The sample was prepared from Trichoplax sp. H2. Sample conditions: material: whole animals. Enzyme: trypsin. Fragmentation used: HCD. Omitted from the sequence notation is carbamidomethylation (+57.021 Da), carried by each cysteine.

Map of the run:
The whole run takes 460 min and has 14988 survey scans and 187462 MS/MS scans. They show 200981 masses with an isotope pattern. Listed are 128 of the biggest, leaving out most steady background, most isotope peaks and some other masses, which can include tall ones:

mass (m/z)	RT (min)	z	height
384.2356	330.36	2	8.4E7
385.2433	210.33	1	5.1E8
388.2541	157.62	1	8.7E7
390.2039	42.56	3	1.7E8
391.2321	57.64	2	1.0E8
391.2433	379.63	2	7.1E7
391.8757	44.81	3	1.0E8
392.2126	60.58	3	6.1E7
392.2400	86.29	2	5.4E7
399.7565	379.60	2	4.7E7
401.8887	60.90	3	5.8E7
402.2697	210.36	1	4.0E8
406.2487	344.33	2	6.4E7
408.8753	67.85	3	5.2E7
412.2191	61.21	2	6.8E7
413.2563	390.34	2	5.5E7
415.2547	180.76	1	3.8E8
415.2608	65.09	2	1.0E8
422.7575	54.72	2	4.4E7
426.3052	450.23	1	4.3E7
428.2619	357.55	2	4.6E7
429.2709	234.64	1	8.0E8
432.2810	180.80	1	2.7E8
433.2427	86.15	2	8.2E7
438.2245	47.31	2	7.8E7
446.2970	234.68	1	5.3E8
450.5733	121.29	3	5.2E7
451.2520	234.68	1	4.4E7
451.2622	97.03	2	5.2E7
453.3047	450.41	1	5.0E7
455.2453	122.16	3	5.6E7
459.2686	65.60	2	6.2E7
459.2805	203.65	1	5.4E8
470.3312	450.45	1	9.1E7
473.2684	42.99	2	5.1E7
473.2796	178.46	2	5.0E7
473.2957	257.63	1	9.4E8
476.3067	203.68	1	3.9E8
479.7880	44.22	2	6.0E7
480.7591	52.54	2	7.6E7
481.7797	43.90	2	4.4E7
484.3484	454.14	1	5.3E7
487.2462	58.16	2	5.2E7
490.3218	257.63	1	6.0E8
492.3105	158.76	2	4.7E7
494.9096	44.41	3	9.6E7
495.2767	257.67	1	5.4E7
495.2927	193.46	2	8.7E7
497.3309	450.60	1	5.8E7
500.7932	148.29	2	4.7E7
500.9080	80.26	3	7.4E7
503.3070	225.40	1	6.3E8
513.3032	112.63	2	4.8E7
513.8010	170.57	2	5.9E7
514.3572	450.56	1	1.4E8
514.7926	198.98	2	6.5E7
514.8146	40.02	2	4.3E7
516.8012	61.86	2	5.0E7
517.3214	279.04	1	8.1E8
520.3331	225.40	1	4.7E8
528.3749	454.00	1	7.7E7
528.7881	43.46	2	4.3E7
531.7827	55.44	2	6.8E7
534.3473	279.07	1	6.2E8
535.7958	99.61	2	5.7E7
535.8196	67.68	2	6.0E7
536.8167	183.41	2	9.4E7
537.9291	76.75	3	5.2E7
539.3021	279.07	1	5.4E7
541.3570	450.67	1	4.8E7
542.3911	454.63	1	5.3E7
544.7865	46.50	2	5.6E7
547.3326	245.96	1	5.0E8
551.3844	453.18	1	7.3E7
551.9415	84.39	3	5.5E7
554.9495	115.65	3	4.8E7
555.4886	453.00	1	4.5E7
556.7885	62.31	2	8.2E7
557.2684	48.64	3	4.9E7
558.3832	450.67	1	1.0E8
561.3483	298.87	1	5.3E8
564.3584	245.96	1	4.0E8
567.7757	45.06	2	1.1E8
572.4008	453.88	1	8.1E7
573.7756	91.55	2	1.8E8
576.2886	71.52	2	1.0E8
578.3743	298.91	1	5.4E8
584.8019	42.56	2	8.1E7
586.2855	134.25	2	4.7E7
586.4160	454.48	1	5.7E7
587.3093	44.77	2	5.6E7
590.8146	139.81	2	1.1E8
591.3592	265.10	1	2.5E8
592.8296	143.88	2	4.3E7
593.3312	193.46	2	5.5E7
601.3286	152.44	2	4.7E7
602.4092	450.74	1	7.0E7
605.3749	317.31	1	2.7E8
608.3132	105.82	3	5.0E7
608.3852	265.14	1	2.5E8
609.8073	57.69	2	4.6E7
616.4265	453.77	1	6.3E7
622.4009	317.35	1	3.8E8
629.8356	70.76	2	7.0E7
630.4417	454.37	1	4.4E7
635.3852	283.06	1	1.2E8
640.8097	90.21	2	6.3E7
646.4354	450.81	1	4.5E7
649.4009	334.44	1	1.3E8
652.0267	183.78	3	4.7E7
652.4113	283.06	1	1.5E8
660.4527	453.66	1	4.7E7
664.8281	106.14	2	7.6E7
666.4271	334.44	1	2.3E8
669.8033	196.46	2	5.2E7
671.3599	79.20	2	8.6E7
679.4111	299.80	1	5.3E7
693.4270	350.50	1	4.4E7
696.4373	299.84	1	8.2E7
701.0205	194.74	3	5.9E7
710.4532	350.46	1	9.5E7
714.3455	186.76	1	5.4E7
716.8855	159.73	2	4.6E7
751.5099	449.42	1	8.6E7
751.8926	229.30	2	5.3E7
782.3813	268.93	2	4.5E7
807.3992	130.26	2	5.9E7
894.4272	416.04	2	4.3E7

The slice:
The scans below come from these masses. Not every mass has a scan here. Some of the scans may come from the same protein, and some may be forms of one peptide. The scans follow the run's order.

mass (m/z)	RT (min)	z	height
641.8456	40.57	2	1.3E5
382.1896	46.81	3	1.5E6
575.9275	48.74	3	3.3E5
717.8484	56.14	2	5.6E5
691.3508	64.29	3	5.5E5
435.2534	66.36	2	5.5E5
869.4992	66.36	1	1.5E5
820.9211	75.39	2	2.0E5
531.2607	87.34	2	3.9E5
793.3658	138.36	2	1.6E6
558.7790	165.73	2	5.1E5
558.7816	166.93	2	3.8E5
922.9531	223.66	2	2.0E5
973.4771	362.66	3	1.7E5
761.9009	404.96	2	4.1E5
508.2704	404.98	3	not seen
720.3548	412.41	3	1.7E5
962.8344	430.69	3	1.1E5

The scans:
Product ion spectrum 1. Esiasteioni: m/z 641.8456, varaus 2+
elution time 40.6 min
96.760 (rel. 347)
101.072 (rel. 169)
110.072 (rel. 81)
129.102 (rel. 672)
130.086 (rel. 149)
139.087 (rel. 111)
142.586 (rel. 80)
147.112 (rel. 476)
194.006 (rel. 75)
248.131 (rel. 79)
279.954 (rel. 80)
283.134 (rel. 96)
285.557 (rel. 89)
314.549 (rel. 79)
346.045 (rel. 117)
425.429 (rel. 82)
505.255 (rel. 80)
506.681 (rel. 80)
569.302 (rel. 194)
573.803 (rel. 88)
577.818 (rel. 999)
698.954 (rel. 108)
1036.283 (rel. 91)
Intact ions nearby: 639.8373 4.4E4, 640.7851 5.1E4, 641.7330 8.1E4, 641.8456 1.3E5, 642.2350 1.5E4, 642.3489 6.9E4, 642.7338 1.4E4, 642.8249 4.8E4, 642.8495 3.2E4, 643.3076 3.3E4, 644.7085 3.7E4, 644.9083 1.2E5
Proposed peptides: no reliable match

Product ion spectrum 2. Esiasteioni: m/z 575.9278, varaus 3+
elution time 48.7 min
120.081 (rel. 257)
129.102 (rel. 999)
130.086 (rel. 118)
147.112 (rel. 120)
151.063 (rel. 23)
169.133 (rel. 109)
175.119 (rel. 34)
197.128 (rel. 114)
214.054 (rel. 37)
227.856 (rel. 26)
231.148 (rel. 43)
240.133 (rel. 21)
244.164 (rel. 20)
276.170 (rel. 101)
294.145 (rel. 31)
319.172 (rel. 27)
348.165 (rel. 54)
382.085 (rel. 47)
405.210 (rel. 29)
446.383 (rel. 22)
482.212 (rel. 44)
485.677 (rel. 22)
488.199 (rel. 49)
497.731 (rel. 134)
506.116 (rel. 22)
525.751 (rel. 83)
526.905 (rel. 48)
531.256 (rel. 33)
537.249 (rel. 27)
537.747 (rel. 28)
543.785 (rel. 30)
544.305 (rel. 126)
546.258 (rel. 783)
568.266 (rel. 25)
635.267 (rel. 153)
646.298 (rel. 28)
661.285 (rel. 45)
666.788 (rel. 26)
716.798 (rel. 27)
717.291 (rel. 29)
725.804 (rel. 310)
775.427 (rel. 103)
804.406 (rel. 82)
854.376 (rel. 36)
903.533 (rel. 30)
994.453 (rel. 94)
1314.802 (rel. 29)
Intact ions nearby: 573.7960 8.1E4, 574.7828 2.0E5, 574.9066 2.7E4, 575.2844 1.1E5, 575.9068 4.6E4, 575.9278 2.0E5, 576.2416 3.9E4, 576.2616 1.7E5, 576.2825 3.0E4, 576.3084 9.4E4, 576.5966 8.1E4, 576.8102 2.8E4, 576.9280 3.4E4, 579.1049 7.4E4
Proposed peptides: no peptide assigned

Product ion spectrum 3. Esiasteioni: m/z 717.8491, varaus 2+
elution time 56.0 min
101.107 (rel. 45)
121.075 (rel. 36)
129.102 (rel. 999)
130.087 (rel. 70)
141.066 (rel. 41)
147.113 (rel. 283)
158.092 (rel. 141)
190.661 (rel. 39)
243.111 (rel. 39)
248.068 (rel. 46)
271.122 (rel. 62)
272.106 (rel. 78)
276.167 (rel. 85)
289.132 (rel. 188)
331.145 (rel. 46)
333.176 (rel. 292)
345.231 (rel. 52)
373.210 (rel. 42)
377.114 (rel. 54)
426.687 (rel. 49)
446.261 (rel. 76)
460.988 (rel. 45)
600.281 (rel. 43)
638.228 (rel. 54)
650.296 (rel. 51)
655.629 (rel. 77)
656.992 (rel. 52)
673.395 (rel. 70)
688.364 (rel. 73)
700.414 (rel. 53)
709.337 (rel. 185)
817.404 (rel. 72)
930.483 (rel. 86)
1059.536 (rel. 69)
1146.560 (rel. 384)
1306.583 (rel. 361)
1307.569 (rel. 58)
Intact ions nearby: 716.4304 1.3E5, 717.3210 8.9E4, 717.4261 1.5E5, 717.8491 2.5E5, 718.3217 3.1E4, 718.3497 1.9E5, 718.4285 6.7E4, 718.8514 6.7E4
Proposed peptides: unassigned

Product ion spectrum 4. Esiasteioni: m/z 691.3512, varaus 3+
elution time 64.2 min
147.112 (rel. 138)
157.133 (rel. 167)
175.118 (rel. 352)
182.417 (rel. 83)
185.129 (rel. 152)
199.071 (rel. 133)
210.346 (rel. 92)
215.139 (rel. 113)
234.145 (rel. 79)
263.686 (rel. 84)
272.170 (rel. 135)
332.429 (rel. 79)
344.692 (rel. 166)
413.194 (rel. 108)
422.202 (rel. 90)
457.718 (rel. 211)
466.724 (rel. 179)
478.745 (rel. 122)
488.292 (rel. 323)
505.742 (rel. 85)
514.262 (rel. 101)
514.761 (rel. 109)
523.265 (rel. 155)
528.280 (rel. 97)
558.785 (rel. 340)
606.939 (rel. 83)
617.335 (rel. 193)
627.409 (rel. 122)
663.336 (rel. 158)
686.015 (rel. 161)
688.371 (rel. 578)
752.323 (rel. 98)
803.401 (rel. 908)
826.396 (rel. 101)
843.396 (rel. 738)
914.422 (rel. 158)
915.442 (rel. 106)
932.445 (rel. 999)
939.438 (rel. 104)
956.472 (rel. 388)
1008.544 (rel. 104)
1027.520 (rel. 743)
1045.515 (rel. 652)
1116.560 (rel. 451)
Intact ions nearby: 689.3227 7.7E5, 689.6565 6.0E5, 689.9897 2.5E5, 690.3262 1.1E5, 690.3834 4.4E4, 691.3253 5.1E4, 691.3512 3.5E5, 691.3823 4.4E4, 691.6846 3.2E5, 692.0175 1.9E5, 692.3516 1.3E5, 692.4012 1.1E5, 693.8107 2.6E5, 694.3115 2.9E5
Proposed peptides: not identified

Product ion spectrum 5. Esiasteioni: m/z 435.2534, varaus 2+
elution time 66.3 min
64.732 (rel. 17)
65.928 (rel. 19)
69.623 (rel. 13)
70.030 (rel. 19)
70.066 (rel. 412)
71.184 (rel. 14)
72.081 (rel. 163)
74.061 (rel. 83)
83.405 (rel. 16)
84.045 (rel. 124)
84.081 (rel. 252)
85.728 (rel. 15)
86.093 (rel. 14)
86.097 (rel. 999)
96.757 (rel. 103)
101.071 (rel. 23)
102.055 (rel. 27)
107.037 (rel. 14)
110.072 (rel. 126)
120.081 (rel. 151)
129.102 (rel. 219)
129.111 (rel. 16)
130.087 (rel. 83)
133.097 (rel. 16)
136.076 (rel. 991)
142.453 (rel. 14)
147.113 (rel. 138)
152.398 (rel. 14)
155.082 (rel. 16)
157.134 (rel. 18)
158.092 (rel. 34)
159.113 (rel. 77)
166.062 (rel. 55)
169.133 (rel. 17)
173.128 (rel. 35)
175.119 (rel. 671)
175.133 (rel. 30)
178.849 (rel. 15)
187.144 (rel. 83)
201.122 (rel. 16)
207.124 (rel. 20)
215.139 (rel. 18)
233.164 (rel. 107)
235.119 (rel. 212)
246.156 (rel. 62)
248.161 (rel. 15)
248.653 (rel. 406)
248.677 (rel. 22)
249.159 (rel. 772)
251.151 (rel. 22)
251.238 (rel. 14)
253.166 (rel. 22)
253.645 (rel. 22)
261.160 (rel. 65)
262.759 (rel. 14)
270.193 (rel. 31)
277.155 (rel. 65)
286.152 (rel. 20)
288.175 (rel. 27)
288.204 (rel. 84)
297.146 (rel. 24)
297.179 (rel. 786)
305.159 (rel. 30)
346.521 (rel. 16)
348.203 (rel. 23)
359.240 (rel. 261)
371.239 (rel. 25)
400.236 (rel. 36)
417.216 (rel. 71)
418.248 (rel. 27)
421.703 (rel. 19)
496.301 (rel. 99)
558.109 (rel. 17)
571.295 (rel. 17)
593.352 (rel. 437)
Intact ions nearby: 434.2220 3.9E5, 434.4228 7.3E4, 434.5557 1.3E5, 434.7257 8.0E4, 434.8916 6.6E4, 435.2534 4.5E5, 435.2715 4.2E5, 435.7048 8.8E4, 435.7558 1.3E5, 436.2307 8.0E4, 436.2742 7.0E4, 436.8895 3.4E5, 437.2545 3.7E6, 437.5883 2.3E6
Proposed peptides:
  YLPHIAR (fairly confident)
Explained peaks:
mz,ion
70.066,P immonium
86.097,L/I immonium
110.072,H immonium
136.076,Y immonium
158.092,y1-NH3
175.119,y1
207.124,internal PH-CO
235.119,internal PH
246.156,y2
248.653,y4²⁺
249.159,a2
251.151,internal HI
277.155,b2
297.179,y5²⁺
348.203,internal LPH
359.240,y3
496.301,y4
593.352,y5

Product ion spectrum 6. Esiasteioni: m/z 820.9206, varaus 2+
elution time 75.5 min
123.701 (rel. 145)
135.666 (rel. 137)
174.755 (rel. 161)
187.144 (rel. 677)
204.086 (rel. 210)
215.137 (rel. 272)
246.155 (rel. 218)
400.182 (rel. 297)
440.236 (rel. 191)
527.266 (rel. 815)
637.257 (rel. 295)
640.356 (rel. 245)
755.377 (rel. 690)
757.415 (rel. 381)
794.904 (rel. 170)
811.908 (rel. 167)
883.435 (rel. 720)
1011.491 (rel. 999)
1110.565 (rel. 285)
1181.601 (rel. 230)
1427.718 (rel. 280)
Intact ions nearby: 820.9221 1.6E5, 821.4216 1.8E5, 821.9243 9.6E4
Proposed peptides: unassigned

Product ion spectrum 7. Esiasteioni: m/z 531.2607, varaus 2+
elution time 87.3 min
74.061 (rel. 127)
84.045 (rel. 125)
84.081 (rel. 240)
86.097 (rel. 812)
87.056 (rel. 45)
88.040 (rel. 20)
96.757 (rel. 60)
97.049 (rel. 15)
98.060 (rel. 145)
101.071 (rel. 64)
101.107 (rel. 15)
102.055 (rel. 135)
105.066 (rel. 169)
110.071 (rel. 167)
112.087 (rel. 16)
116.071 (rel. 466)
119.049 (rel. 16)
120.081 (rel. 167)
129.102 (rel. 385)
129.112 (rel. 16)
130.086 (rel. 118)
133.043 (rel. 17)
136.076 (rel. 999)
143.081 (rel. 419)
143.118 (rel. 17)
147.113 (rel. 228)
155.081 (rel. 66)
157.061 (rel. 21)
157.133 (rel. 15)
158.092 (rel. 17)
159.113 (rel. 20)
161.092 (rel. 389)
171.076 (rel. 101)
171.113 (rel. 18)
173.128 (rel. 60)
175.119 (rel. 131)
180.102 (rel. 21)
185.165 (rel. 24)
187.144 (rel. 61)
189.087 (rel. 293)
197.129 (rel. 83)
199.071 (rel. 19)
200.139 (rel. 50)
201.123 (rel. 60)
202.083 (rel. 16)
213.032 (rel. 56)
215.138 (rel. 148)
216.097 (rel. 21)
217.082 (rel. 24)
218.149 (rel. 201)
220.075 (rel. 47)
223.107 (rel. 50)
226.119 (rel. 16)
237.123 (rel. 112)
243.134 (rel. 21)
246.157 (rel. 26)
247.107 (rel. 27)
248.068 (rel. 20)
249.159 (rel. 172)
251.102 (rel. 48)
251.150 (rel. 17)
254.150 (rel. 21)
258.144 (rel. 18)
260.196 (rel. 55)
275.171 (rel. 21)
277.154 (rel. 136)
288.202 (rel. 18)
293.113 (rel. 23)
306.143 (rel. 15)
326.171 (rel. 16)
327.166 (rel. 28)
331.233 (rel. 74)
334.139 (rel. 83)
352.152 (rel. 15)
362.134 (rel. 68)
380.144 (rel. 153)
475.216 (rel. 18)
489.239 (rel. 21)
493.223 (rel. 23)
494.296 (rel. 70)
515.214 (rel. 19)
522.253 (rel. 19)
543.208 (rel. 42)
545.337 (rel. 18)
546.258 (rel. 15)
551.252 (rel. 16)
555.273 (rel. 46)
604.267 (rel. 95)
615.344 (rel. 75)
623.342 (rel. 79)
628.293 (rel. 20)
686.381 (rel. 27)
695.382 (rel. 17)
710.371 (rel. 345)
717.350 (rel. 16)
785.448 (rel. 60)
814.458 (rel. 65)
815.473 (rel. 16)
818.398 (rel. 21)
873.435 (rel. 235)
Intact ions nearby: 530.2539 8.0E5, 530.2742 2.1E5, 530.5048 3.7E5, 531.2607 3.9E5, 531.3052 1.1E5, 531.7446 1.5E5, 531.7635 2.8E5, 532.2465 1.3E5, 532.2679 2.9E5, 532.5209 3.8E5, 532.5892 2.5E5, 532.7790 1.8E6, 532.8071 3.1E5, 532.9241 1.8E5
Proposed peptides:
  STYSEYIAK (confident)
Explained peaks:
mz,ion
74.061,T immonium
84.045,E-H2O immonium
84.081,K-NH3 immonium
86.097,L/I immonium
101.107,K immonium
102.055,E immonium
129.102,y1-H2O
130.086,y1-NH3
136.076,Y immonium
147.113,y1
161.092,a2
171.076,b2-H2O
189.087,b2
199.071,internal SE-H2O
200.139,y2-H2O
201.123,y2-NH3
217.082,internal SE
218.149,y2
223.107,internal YS-CO
249.159,internal YI-CO
251.102,internal YS
277.154,internal YI
293.113,internal EY
331.233,y3
334.139,b3-H2O
352.152,b3
362.134,internal YSE-H2O
380.144,internal YSE
494.296,y4
522.253,parent-H2O²⁺
543.208,internal YSEY
623.342,y5
710.371,y6
873.435,y7

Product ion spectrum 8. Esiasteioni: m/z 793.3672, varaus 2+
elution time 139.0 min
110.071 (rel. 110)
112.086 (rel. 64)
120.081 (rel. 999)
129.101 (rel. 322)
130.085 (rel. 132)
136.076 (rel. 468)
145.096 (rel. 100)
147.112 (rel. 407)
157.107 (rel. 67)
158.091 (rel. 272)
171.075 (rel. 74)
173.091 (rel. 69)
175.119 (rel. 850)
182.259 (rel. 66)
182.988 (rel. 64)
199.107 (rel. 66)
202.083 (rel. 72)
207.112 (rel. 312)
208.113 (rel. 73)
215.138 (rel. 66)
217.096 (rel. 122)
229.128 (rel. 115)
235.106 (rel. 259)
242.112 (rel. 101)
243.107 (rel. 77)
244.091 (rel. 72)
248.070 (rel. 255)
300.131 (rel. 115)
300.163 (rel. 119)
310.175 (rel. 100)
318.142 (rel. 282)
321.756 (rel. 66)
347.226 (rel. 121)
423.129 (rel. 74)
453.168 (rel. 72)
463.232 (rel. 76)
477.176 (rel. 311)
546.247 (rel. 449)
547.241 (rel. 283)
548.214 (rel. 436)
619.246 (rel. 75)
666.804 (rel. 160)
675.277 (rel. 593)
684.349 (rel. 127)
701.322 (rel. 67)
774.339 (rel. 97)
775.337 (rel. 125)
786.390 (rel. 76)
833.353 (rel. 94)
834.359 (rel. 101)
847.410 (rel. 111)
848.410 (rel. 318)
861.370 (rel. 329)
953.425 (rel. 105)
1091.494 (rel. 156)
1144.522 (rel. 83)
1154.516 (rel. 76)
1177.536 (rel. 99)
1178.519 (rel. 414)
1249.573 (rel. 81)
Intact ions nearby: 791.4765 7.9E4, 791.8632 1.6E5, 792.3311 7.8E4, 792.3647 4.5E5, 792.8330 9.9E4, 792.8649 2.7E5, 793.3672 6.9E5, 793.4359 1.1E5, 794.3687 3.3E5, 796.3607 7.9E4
Proposed peptides: unknown

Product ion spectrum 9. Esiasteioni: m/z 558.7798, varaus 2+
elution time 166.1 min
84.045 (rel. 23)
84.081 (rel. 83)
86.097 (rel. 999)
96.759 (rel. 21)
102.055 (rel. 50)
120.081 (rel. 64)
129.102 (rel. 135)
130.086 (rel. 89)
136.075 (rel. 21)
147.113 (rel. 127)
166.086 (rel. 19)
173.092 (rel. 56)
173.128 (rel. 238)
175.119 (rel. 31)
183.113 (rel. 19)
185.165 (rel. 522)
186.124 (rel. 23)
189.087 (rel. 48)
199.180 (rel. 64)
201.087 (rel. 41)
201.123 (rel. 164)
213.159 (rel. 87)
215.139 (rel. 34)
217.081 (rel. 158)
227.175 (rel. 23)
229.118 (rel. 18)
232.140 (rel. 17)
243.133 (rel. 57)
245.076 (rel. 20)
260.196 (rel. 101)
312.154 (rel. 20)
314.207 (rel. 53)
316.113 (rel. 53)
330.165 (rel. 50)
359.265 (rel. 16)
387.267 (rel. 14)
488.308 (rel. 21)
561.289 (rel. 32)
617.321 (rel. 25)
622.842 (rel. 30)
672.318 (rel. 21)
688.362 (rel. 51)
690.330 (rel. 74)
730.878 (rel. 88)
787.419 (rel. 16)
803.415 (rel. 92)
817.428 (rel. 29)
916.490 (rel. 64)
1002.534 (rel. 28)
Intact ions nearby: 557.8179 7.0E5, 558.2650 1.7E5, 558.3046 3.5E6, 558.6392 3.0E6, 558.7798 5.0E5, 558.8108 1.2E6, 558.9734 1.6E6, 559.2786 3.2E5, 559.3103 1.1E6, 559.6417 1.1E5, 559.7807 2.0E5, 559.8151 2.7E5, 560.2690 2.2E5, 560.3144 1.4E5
Proposed peptides:
  AEDLADDVLR (confident)
Explained peaks:
mz,ion
84.045,E-H2O immonium
86.097,L/I immonium
102.055,E immonium
173.092,a2
175.119,y1
201.087,b2
316.113,b3
387.267,y3
617.321,y5
688.362,y6
Further peaks fit a co-eluting peptide: SLIIEGEDLK [z=2] - y1 147.113, b2 201.123, y2 260.196, b3 314.207, y5 561.289, y6 690.330, y7 803.415

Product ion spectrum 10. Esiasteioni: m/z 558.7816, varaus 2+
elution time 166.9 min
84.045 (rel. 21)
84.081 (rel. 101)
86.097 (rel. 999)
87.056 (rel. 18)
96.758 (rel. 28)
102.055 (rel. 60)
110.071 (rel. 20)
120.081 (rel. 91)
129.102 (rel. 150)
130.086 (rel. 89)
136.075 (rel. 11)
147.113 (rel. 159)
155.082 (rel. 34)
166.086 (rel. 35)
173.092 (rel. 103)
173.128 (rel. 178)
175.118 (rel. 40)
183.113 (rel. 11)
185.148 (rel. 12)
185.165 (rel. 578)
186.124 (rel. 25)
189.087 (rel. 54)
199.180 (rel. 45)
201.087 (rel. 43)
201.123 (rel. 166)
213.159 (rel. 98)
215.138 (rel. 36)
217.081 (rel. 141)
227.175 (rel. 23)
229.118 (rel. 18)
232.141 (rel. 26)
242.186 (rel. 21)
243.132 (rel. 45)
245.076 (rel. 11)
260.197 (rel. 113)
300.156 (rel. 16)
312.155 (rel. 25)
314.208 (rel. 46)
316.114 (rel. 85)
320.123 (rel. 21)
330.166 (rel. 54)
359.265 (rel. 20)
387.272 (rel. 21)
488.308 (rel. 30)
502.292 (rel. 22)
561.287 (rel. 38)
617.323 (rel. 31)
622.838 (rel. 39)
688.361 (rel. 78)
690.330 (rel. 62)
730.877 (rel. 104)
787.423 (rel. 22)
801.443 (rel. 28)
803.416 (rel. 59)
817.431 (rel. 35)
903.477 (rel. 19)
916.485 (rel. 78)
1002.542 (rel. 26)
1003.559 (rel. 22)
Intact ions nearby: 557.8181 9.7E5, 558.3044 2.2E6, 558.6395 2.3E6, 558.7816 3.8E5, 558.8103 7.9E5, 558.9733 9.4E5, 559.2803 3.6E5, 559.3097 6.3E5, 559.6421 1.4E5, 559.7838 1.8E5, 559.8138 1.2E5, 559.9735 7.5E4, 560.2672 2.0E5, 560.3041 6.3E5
Same precursor as scan 9. Recurring here: that scan's b2, b3, y1, y3, y5 and y6.
Proposed peptides:
  AEDLADDVLR (confident)
Explained peaks:
mz,ion
84.045,E-H2O immonium
86.097,L/I immonium
102.055,E immonium
173.092,a2
175.118,y1
201.087,b2
300.156,y5-H2O²⁺
316.114,b3
387.272,y3
502.292,y4
617.323,y5
688.361,y6
801.443,y7
Further peaks fit a co-eluting peptide: VISELEGKDVDEVIK [z=3] - y1 147.113, b2 213.159, y2 260.197, y3 359.265, y4 488.308, y7 817.431, y9 1002.542

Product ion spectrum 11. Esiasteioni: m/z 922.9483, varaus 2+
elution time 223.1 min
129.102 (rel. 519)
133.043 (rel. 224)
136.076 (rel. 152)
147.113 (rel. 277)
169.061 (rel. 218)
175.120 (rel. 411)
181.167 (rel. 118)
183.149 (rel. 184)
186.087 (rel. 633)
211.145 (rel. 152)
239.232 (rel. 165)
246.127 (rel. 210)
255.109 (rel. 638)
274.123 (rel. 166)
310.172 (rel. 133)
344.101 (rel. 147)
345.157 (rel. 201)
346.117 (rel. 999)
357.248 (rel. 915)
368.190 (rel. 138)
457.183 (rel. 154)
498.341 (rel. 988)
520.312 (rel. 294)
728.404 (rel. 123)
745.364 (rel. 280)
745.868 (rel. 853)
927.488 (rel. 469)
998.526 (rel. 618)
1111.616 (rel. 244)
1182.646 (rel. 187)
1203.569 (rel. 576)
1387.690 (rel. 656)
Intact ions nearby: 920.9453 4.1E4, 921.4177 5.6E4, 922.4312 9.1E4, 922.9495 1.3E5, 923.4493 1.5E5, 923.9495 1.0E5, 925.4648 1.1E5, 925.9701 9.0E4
Proposed peptides: none found

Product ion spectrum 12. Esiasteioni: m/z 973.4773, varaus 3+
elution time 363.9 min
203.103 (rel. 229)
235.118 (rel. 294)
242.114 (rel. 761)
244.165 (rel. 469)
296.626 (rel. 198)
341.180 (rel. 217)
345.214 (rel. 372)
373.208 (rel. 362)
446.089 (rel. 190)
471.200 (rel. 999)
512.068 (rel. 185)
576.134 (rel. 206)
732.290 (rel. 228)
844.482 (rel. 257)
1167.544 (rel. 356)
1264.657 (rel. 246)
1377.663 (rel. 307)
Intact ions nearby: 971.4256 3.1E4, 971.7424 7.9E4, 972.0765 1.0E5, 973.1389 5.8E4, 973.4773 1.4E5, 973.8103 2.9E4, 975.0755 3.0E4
Proposed peptides: unassigned

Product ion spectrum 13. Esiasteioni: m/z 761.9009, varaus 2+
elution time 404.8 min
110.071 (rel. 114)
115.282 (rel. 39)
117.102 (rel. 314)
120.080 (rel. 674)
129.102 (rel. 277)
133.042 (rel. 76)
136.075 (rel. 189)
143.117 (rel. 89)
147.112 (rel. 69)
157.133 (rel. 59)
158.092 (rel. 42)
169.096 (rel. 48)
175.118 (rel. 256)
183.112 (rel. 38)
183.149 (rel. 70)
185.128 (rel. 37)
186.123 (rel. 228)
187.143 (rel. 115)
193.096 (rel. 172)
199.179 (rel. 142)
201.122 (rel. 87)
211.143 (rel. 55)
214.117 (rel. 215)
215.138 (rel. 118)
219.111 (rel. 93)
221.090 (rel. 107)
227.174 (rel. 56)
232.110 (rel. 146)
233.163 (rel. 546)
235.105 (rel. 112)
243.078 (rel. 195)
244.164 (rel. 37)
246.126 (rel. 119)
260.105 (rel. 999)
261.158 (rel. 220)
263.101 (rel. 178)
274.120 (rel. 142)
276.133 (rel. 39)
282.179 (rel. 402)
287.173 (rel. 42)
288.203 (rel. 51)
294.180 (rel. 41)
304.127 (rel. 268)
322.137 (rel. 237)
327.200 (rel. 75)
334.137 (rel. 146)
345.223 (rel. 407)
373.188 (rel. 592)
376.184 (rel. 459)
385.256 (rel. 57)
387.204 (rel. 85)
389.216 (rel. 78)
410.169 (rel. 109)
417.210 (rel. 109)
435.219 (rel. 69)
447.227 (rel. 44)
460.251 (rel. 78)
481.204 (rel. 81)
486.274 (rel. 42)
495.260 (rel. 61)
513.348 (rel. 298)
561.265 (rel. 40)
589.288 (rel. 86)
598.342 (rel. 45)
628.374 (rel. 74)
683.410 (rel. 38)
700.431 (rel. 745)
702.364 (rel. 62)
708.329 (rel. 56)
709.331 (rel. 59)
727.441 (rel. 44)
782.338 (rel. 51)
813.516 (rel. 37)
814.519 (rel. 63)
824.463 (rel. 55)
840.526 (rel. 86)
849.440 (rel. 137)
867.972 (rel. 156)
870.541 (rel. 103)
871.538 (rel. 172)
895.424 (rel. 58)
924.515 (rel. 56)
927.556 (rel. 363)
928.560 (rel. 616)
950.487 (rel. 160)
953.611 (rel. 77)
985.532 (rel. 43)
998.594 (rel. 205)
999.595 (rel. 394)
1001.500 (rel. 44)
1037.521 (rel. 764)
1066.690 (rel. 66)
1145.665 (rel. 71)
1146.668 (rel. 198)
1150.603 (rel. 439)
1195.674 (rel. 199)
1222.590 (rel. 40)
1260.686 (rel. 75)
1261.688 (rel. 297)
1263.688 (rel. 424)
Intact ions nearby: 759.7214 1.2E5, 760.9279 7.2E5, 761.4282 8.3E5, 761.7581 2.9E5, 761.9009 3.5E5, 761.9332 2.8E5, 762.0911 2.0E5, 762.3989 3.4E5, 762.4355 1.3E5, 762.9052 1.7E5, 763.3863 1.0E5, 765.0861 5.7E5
Proposed peptides:
  VCLISTFLEDGIR (confident)
Explained peaks:
mz,ion
120.080,F immonium
133.042,C(cam) immonium
158.092,y1-NH3
175.118,y1
232.110,a2
260.105,b2
288.203,y2
345.223,y3
373.188,b3
387.204,internal CLI
460.251,y4
486.274,b4
589.288,y5
849.440,y7
950.487,y8
1037.521,y9
1150.603,y10
1263.688,y11
Further peaks fit a co-eluting peptide: GYTLISGGTDNHLILVDLRPK [z=3] - y1 147.112, b2 221.090, y2 244.164, b3 322.137, b4 435.219, y4 513.348, y5 628.374, y6 727.441, y7 840.526, y8 953.611, y9 1066.690

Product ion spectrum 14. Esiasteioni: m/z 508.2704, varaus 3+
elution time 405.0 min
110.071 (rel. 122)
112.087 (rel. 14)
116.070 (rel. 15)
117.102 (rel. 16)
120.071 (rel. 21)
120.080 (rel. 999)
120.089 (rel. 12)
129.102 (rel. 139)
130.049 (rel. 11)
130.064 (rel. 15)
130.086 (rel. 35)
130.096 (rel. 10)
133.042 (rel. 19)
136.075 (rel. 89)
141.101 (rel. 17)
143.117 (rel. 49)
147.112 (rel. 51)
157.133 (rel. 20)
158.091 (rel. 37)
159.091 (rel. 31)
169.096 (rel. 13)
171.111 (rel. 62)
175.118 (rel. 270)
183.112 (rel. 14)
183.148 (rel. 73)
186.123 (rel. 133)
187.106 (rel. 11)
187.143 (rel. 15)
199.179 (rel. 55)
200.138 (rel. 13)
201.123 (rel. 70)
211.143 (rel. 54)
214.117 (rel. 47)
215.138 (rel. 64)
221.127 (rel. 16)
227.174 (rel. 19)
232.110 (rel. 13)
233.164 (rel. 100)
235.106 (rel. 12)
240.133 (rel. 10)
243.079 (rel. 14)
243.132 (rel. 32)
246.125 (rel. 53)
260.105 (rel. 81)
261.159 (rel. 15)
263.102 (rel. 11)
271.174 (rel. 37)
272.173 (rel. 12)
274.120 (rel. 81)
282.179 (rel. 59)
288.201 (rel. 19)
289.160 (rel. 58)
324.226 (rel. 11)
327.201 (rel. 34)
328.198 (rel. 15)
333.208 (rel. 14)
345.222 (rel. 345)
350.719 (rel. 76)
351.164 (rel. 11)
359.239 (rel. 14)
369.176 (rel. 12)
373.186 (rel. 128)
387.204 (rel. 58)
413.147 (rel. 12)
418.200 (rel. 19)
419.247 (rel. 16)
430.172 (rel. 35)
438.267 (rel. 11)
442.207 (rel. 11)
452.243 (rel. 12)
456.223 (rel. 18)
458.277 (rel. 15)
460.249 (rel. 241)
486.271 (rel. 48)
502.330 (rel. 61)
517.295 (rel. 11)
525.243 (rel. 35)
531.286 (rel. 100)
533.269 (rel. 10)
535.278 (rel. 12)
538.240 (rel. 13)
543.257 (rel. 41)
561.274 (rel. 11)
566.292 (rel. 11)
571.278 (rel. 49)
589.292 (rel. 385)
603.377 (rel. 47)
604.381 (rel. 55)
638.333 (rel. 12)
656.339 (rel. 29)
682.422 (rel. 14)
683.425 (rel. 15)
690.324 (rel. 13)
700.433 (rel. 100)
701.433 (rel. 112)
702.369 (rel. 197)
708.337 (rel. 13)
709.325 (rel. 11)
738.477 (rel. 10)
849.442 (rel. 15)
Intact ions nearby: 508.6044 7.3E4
The same neutral mass as scan 13, at another charge and at about the same time. The peaks in common include that scan's b3, b4, y1, y2, y3, y4, y5 and y7.
Proposed peptides:
  VCLISTFLEDGIR (confident)
Explained peaks:
mz,ion
112.087,R-NH3 immonium
120.080,F immonium
133.042,C(cam) immonium
143.117,internal GI-CO
158.091,y1-NH3
171.111,internal GI
175.118,y1
183.112,internal IS-H2O
199.179,internal LI-CO
201.123,internal IS
215.138,internal LE-CO
227.174,internal LI
232.110,a2
233.164,internal FL-CO
243.132,internal LE
246.125,internal CL-CO
260.105,b2
261.159,internal FL
271.174,y2-NH3
274.120,internal CL
288.201,y2
328.198,y3-NH3
345.222,y3
373.186,b3
387.204,internal CLI
458.277,a4
460.249,y4
486.271,b4
571.278,y5-H2O
589.292,y5
656.339,b6-H2O
702.369,y6
849.442,y7

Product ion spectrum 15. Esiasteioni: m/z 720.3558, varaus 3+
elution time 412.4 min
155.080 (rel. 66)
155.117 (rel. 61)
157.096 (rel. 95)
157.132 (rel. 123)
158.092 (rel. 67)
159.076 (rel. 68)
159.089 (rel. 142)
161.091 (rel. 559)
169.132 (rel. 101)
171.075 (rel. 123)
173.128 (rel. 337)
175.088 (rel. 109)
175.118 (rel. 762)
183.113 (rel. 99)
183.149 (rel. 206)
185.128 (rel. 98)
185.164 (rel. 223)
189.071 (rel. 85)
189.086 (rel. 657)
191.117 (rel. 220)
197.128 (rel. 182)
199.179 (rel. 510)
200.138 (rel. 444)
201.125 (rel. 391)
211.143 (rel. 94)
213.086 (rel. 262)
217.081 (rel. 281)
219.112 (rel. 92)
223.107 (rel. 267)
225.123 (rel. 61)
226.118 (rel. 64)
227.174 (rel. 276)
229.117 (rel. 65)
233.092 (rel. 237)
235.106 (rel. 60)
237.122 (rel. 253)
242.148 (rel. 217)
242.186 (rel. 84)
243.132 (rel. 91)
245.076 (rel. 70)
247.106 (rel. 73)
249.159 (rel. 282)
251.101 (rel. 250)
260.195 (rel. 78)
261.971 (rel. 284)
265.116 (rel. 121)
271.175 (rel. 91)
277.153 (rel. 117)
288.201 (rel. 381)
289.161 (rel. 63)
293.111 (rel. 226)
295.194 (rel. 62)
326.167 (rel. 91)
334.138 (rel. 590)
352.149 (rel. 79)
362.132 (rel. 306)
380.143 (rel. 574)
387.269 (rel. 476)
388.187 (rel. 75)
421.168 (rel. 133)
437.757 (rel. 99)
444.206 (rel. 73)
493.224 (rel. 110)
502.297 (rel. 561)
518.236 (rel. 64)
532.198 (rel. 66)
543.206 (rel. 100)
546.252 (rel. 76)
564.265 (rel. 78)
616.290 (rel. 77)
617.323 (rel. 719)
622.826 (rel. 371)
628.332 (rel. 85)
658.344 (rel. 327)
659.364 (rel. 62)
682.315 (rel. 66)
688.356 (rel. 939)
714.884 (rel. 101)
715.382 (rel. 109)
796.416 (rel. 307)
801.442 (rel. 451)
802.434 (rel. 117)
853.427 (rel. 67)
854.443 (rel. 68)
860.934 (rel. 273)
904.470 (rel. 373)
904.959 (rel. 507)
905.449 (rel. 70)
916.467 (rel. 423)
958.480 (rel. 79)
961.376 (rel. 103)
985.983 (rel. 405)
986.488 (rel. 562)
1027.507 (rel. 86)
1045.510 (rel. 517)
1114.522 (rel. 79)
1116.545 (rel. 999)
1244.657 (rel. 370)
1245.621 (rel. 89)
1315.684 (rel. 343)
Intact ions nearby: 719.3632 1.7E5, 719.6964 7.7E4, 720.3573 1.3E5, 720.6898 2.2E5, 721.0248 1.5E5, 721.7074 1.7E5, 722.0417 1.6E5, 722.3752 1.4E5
Compared with scan 10, this peptide measures about 1042.50 Da heavier. Shared peaks include that scan's y1, y3, y4, y5, y6 and y7.
Proposed peptides:
  STYSEYIAKAEDLADDVLR (confident)
Explained peaks:
mz,ion
157.132,internal IA-CO
158.092,y1-NH3
161.091,a2
171.075,b2-H2O
175.118,y1
185.128,internal IA
189.086,b2
200.138,internal AK
217.081,internal SE
223.107,internal YS-CO
229.117,internal DL
233.092,internal YS-H2O
237.122,internal TY-CO
245.076,internal ED
247.106,internal TY-H2O
249.159,internal YI-CO
251.101,internal YS
265.116,internal TY
271.175,y2-NH3
277.153,internal YI
288.201,y2
293.111,internal EY
334.138,b3-H2O
352.149,b3
362.132,internal YSE-H2O
380.143,internal YSE
387.269,y3
421.168,b4-H2O
444.206,internal KAED
493.224,internal SEYI
502.297,y4
543.206,internal YSEY
617.323,y5
622.826,y11²⁺
658.344,y12²⁺
688.356,y6
714.884,y13²⁺
715.382,y13²⁺ isotope
796.416,y14²⁺
801.442,y7
860.934,y15²⁺
916.467,y8
985.983,y17²⁺
986.488,y17²⁺ isotope
1027.507,y9-H2O
1045.510,y9
1116.545,y10
1315.684,y12

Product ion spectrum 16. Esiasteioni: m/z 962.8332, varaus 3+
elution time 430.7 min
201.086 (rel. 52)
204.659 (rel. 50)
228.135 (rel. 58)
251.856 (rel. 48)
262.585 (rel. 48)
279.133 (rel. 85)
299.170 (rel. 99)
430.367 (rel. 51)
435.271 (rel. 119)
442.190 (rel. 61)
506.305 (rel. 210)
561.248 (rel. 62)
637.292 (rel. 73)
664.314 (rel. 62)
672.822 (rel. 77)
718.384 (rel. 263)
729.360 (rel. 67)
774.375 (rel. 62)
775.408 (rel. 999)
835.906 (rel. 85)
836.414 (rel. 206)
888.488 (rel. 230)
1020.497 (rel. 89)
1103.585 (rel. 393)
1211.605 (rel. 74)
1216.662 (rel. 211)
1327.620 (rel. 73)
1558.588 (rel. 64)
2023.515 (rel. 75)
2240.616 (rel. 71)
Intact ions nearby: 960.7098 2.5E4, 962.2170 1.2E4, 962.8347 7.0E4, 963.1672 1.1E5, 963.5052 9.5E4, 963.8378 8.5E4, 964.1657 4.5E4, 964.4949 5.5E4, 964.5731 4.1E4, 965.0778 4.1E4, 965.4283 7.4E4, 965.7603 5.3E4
Proposed peptides:
  SDGSITNEELNIAINVLSQIGPDAFLR (fairly confident)
Explained peaks:
mz,ion
228.135,internal LN
299.170,internal NIA
435.271,y3
442.190,b5-H2O
506.305,y4
561.248,b6
718.384,y6
775.408,y7
888.488,y8
1103.585,y10
1216.662,y11

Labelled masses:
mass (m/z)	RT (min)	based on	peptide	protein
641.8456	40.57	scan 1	unknown	-
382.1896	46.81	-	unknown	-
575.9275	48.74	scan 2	unknown	-
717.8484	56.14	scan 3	unknown	-
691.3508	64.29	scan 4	unknown	-
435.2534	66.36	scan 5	YLPHIAR	Surfeit locus protein 4 (B3RPE1)
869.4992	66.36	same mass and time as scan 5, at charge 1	YLPHIAR	Surfeit locus protein 4 (B3RPE1)
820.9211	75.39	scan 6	unknown	-
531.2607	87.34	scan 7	STYSEYIAK	Surfeit locus protein 4 (B3RPE1)
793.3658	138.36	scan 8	unknown	-
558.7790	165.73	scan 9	AEDLADDVLR	Surfeit locus protein 4 (B3RPE1)
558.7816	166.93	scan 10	AEDLADDVLR	Surfeit locus protein 4 (B3RPE1)
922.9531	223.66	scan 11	unknown	-
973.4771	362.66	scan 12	unknown	-
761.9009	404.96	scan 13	VCLISTFLEDGIR	Surfeit locus protein 4 (B3RPE1)
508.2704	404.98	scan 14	VCLISTFLEDGIR	Surfeit locus protein 4 (B3RPE1)
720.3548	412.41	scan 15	STYSEYIAKAEDLADDVLR	Surfeit locus protein 4 (B3RPE1)
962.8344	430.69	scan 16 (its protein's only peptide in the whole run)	SDGSITNEELNIAINVLSQIGPDAFLR	Rap guanine nucleotide exchange factor 4 (B3RKT5) (rests on one peptide)

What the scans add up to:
- Scans 5, 7, 9, 10, 13, 14 and 15: 5 peptides of Surfeit locus protein 4 (TRIADDRAFT_20615, B3RPE1, Trichoplax adhaerens). These scans cover residues 7-25 and 30-49 of its 275 residues.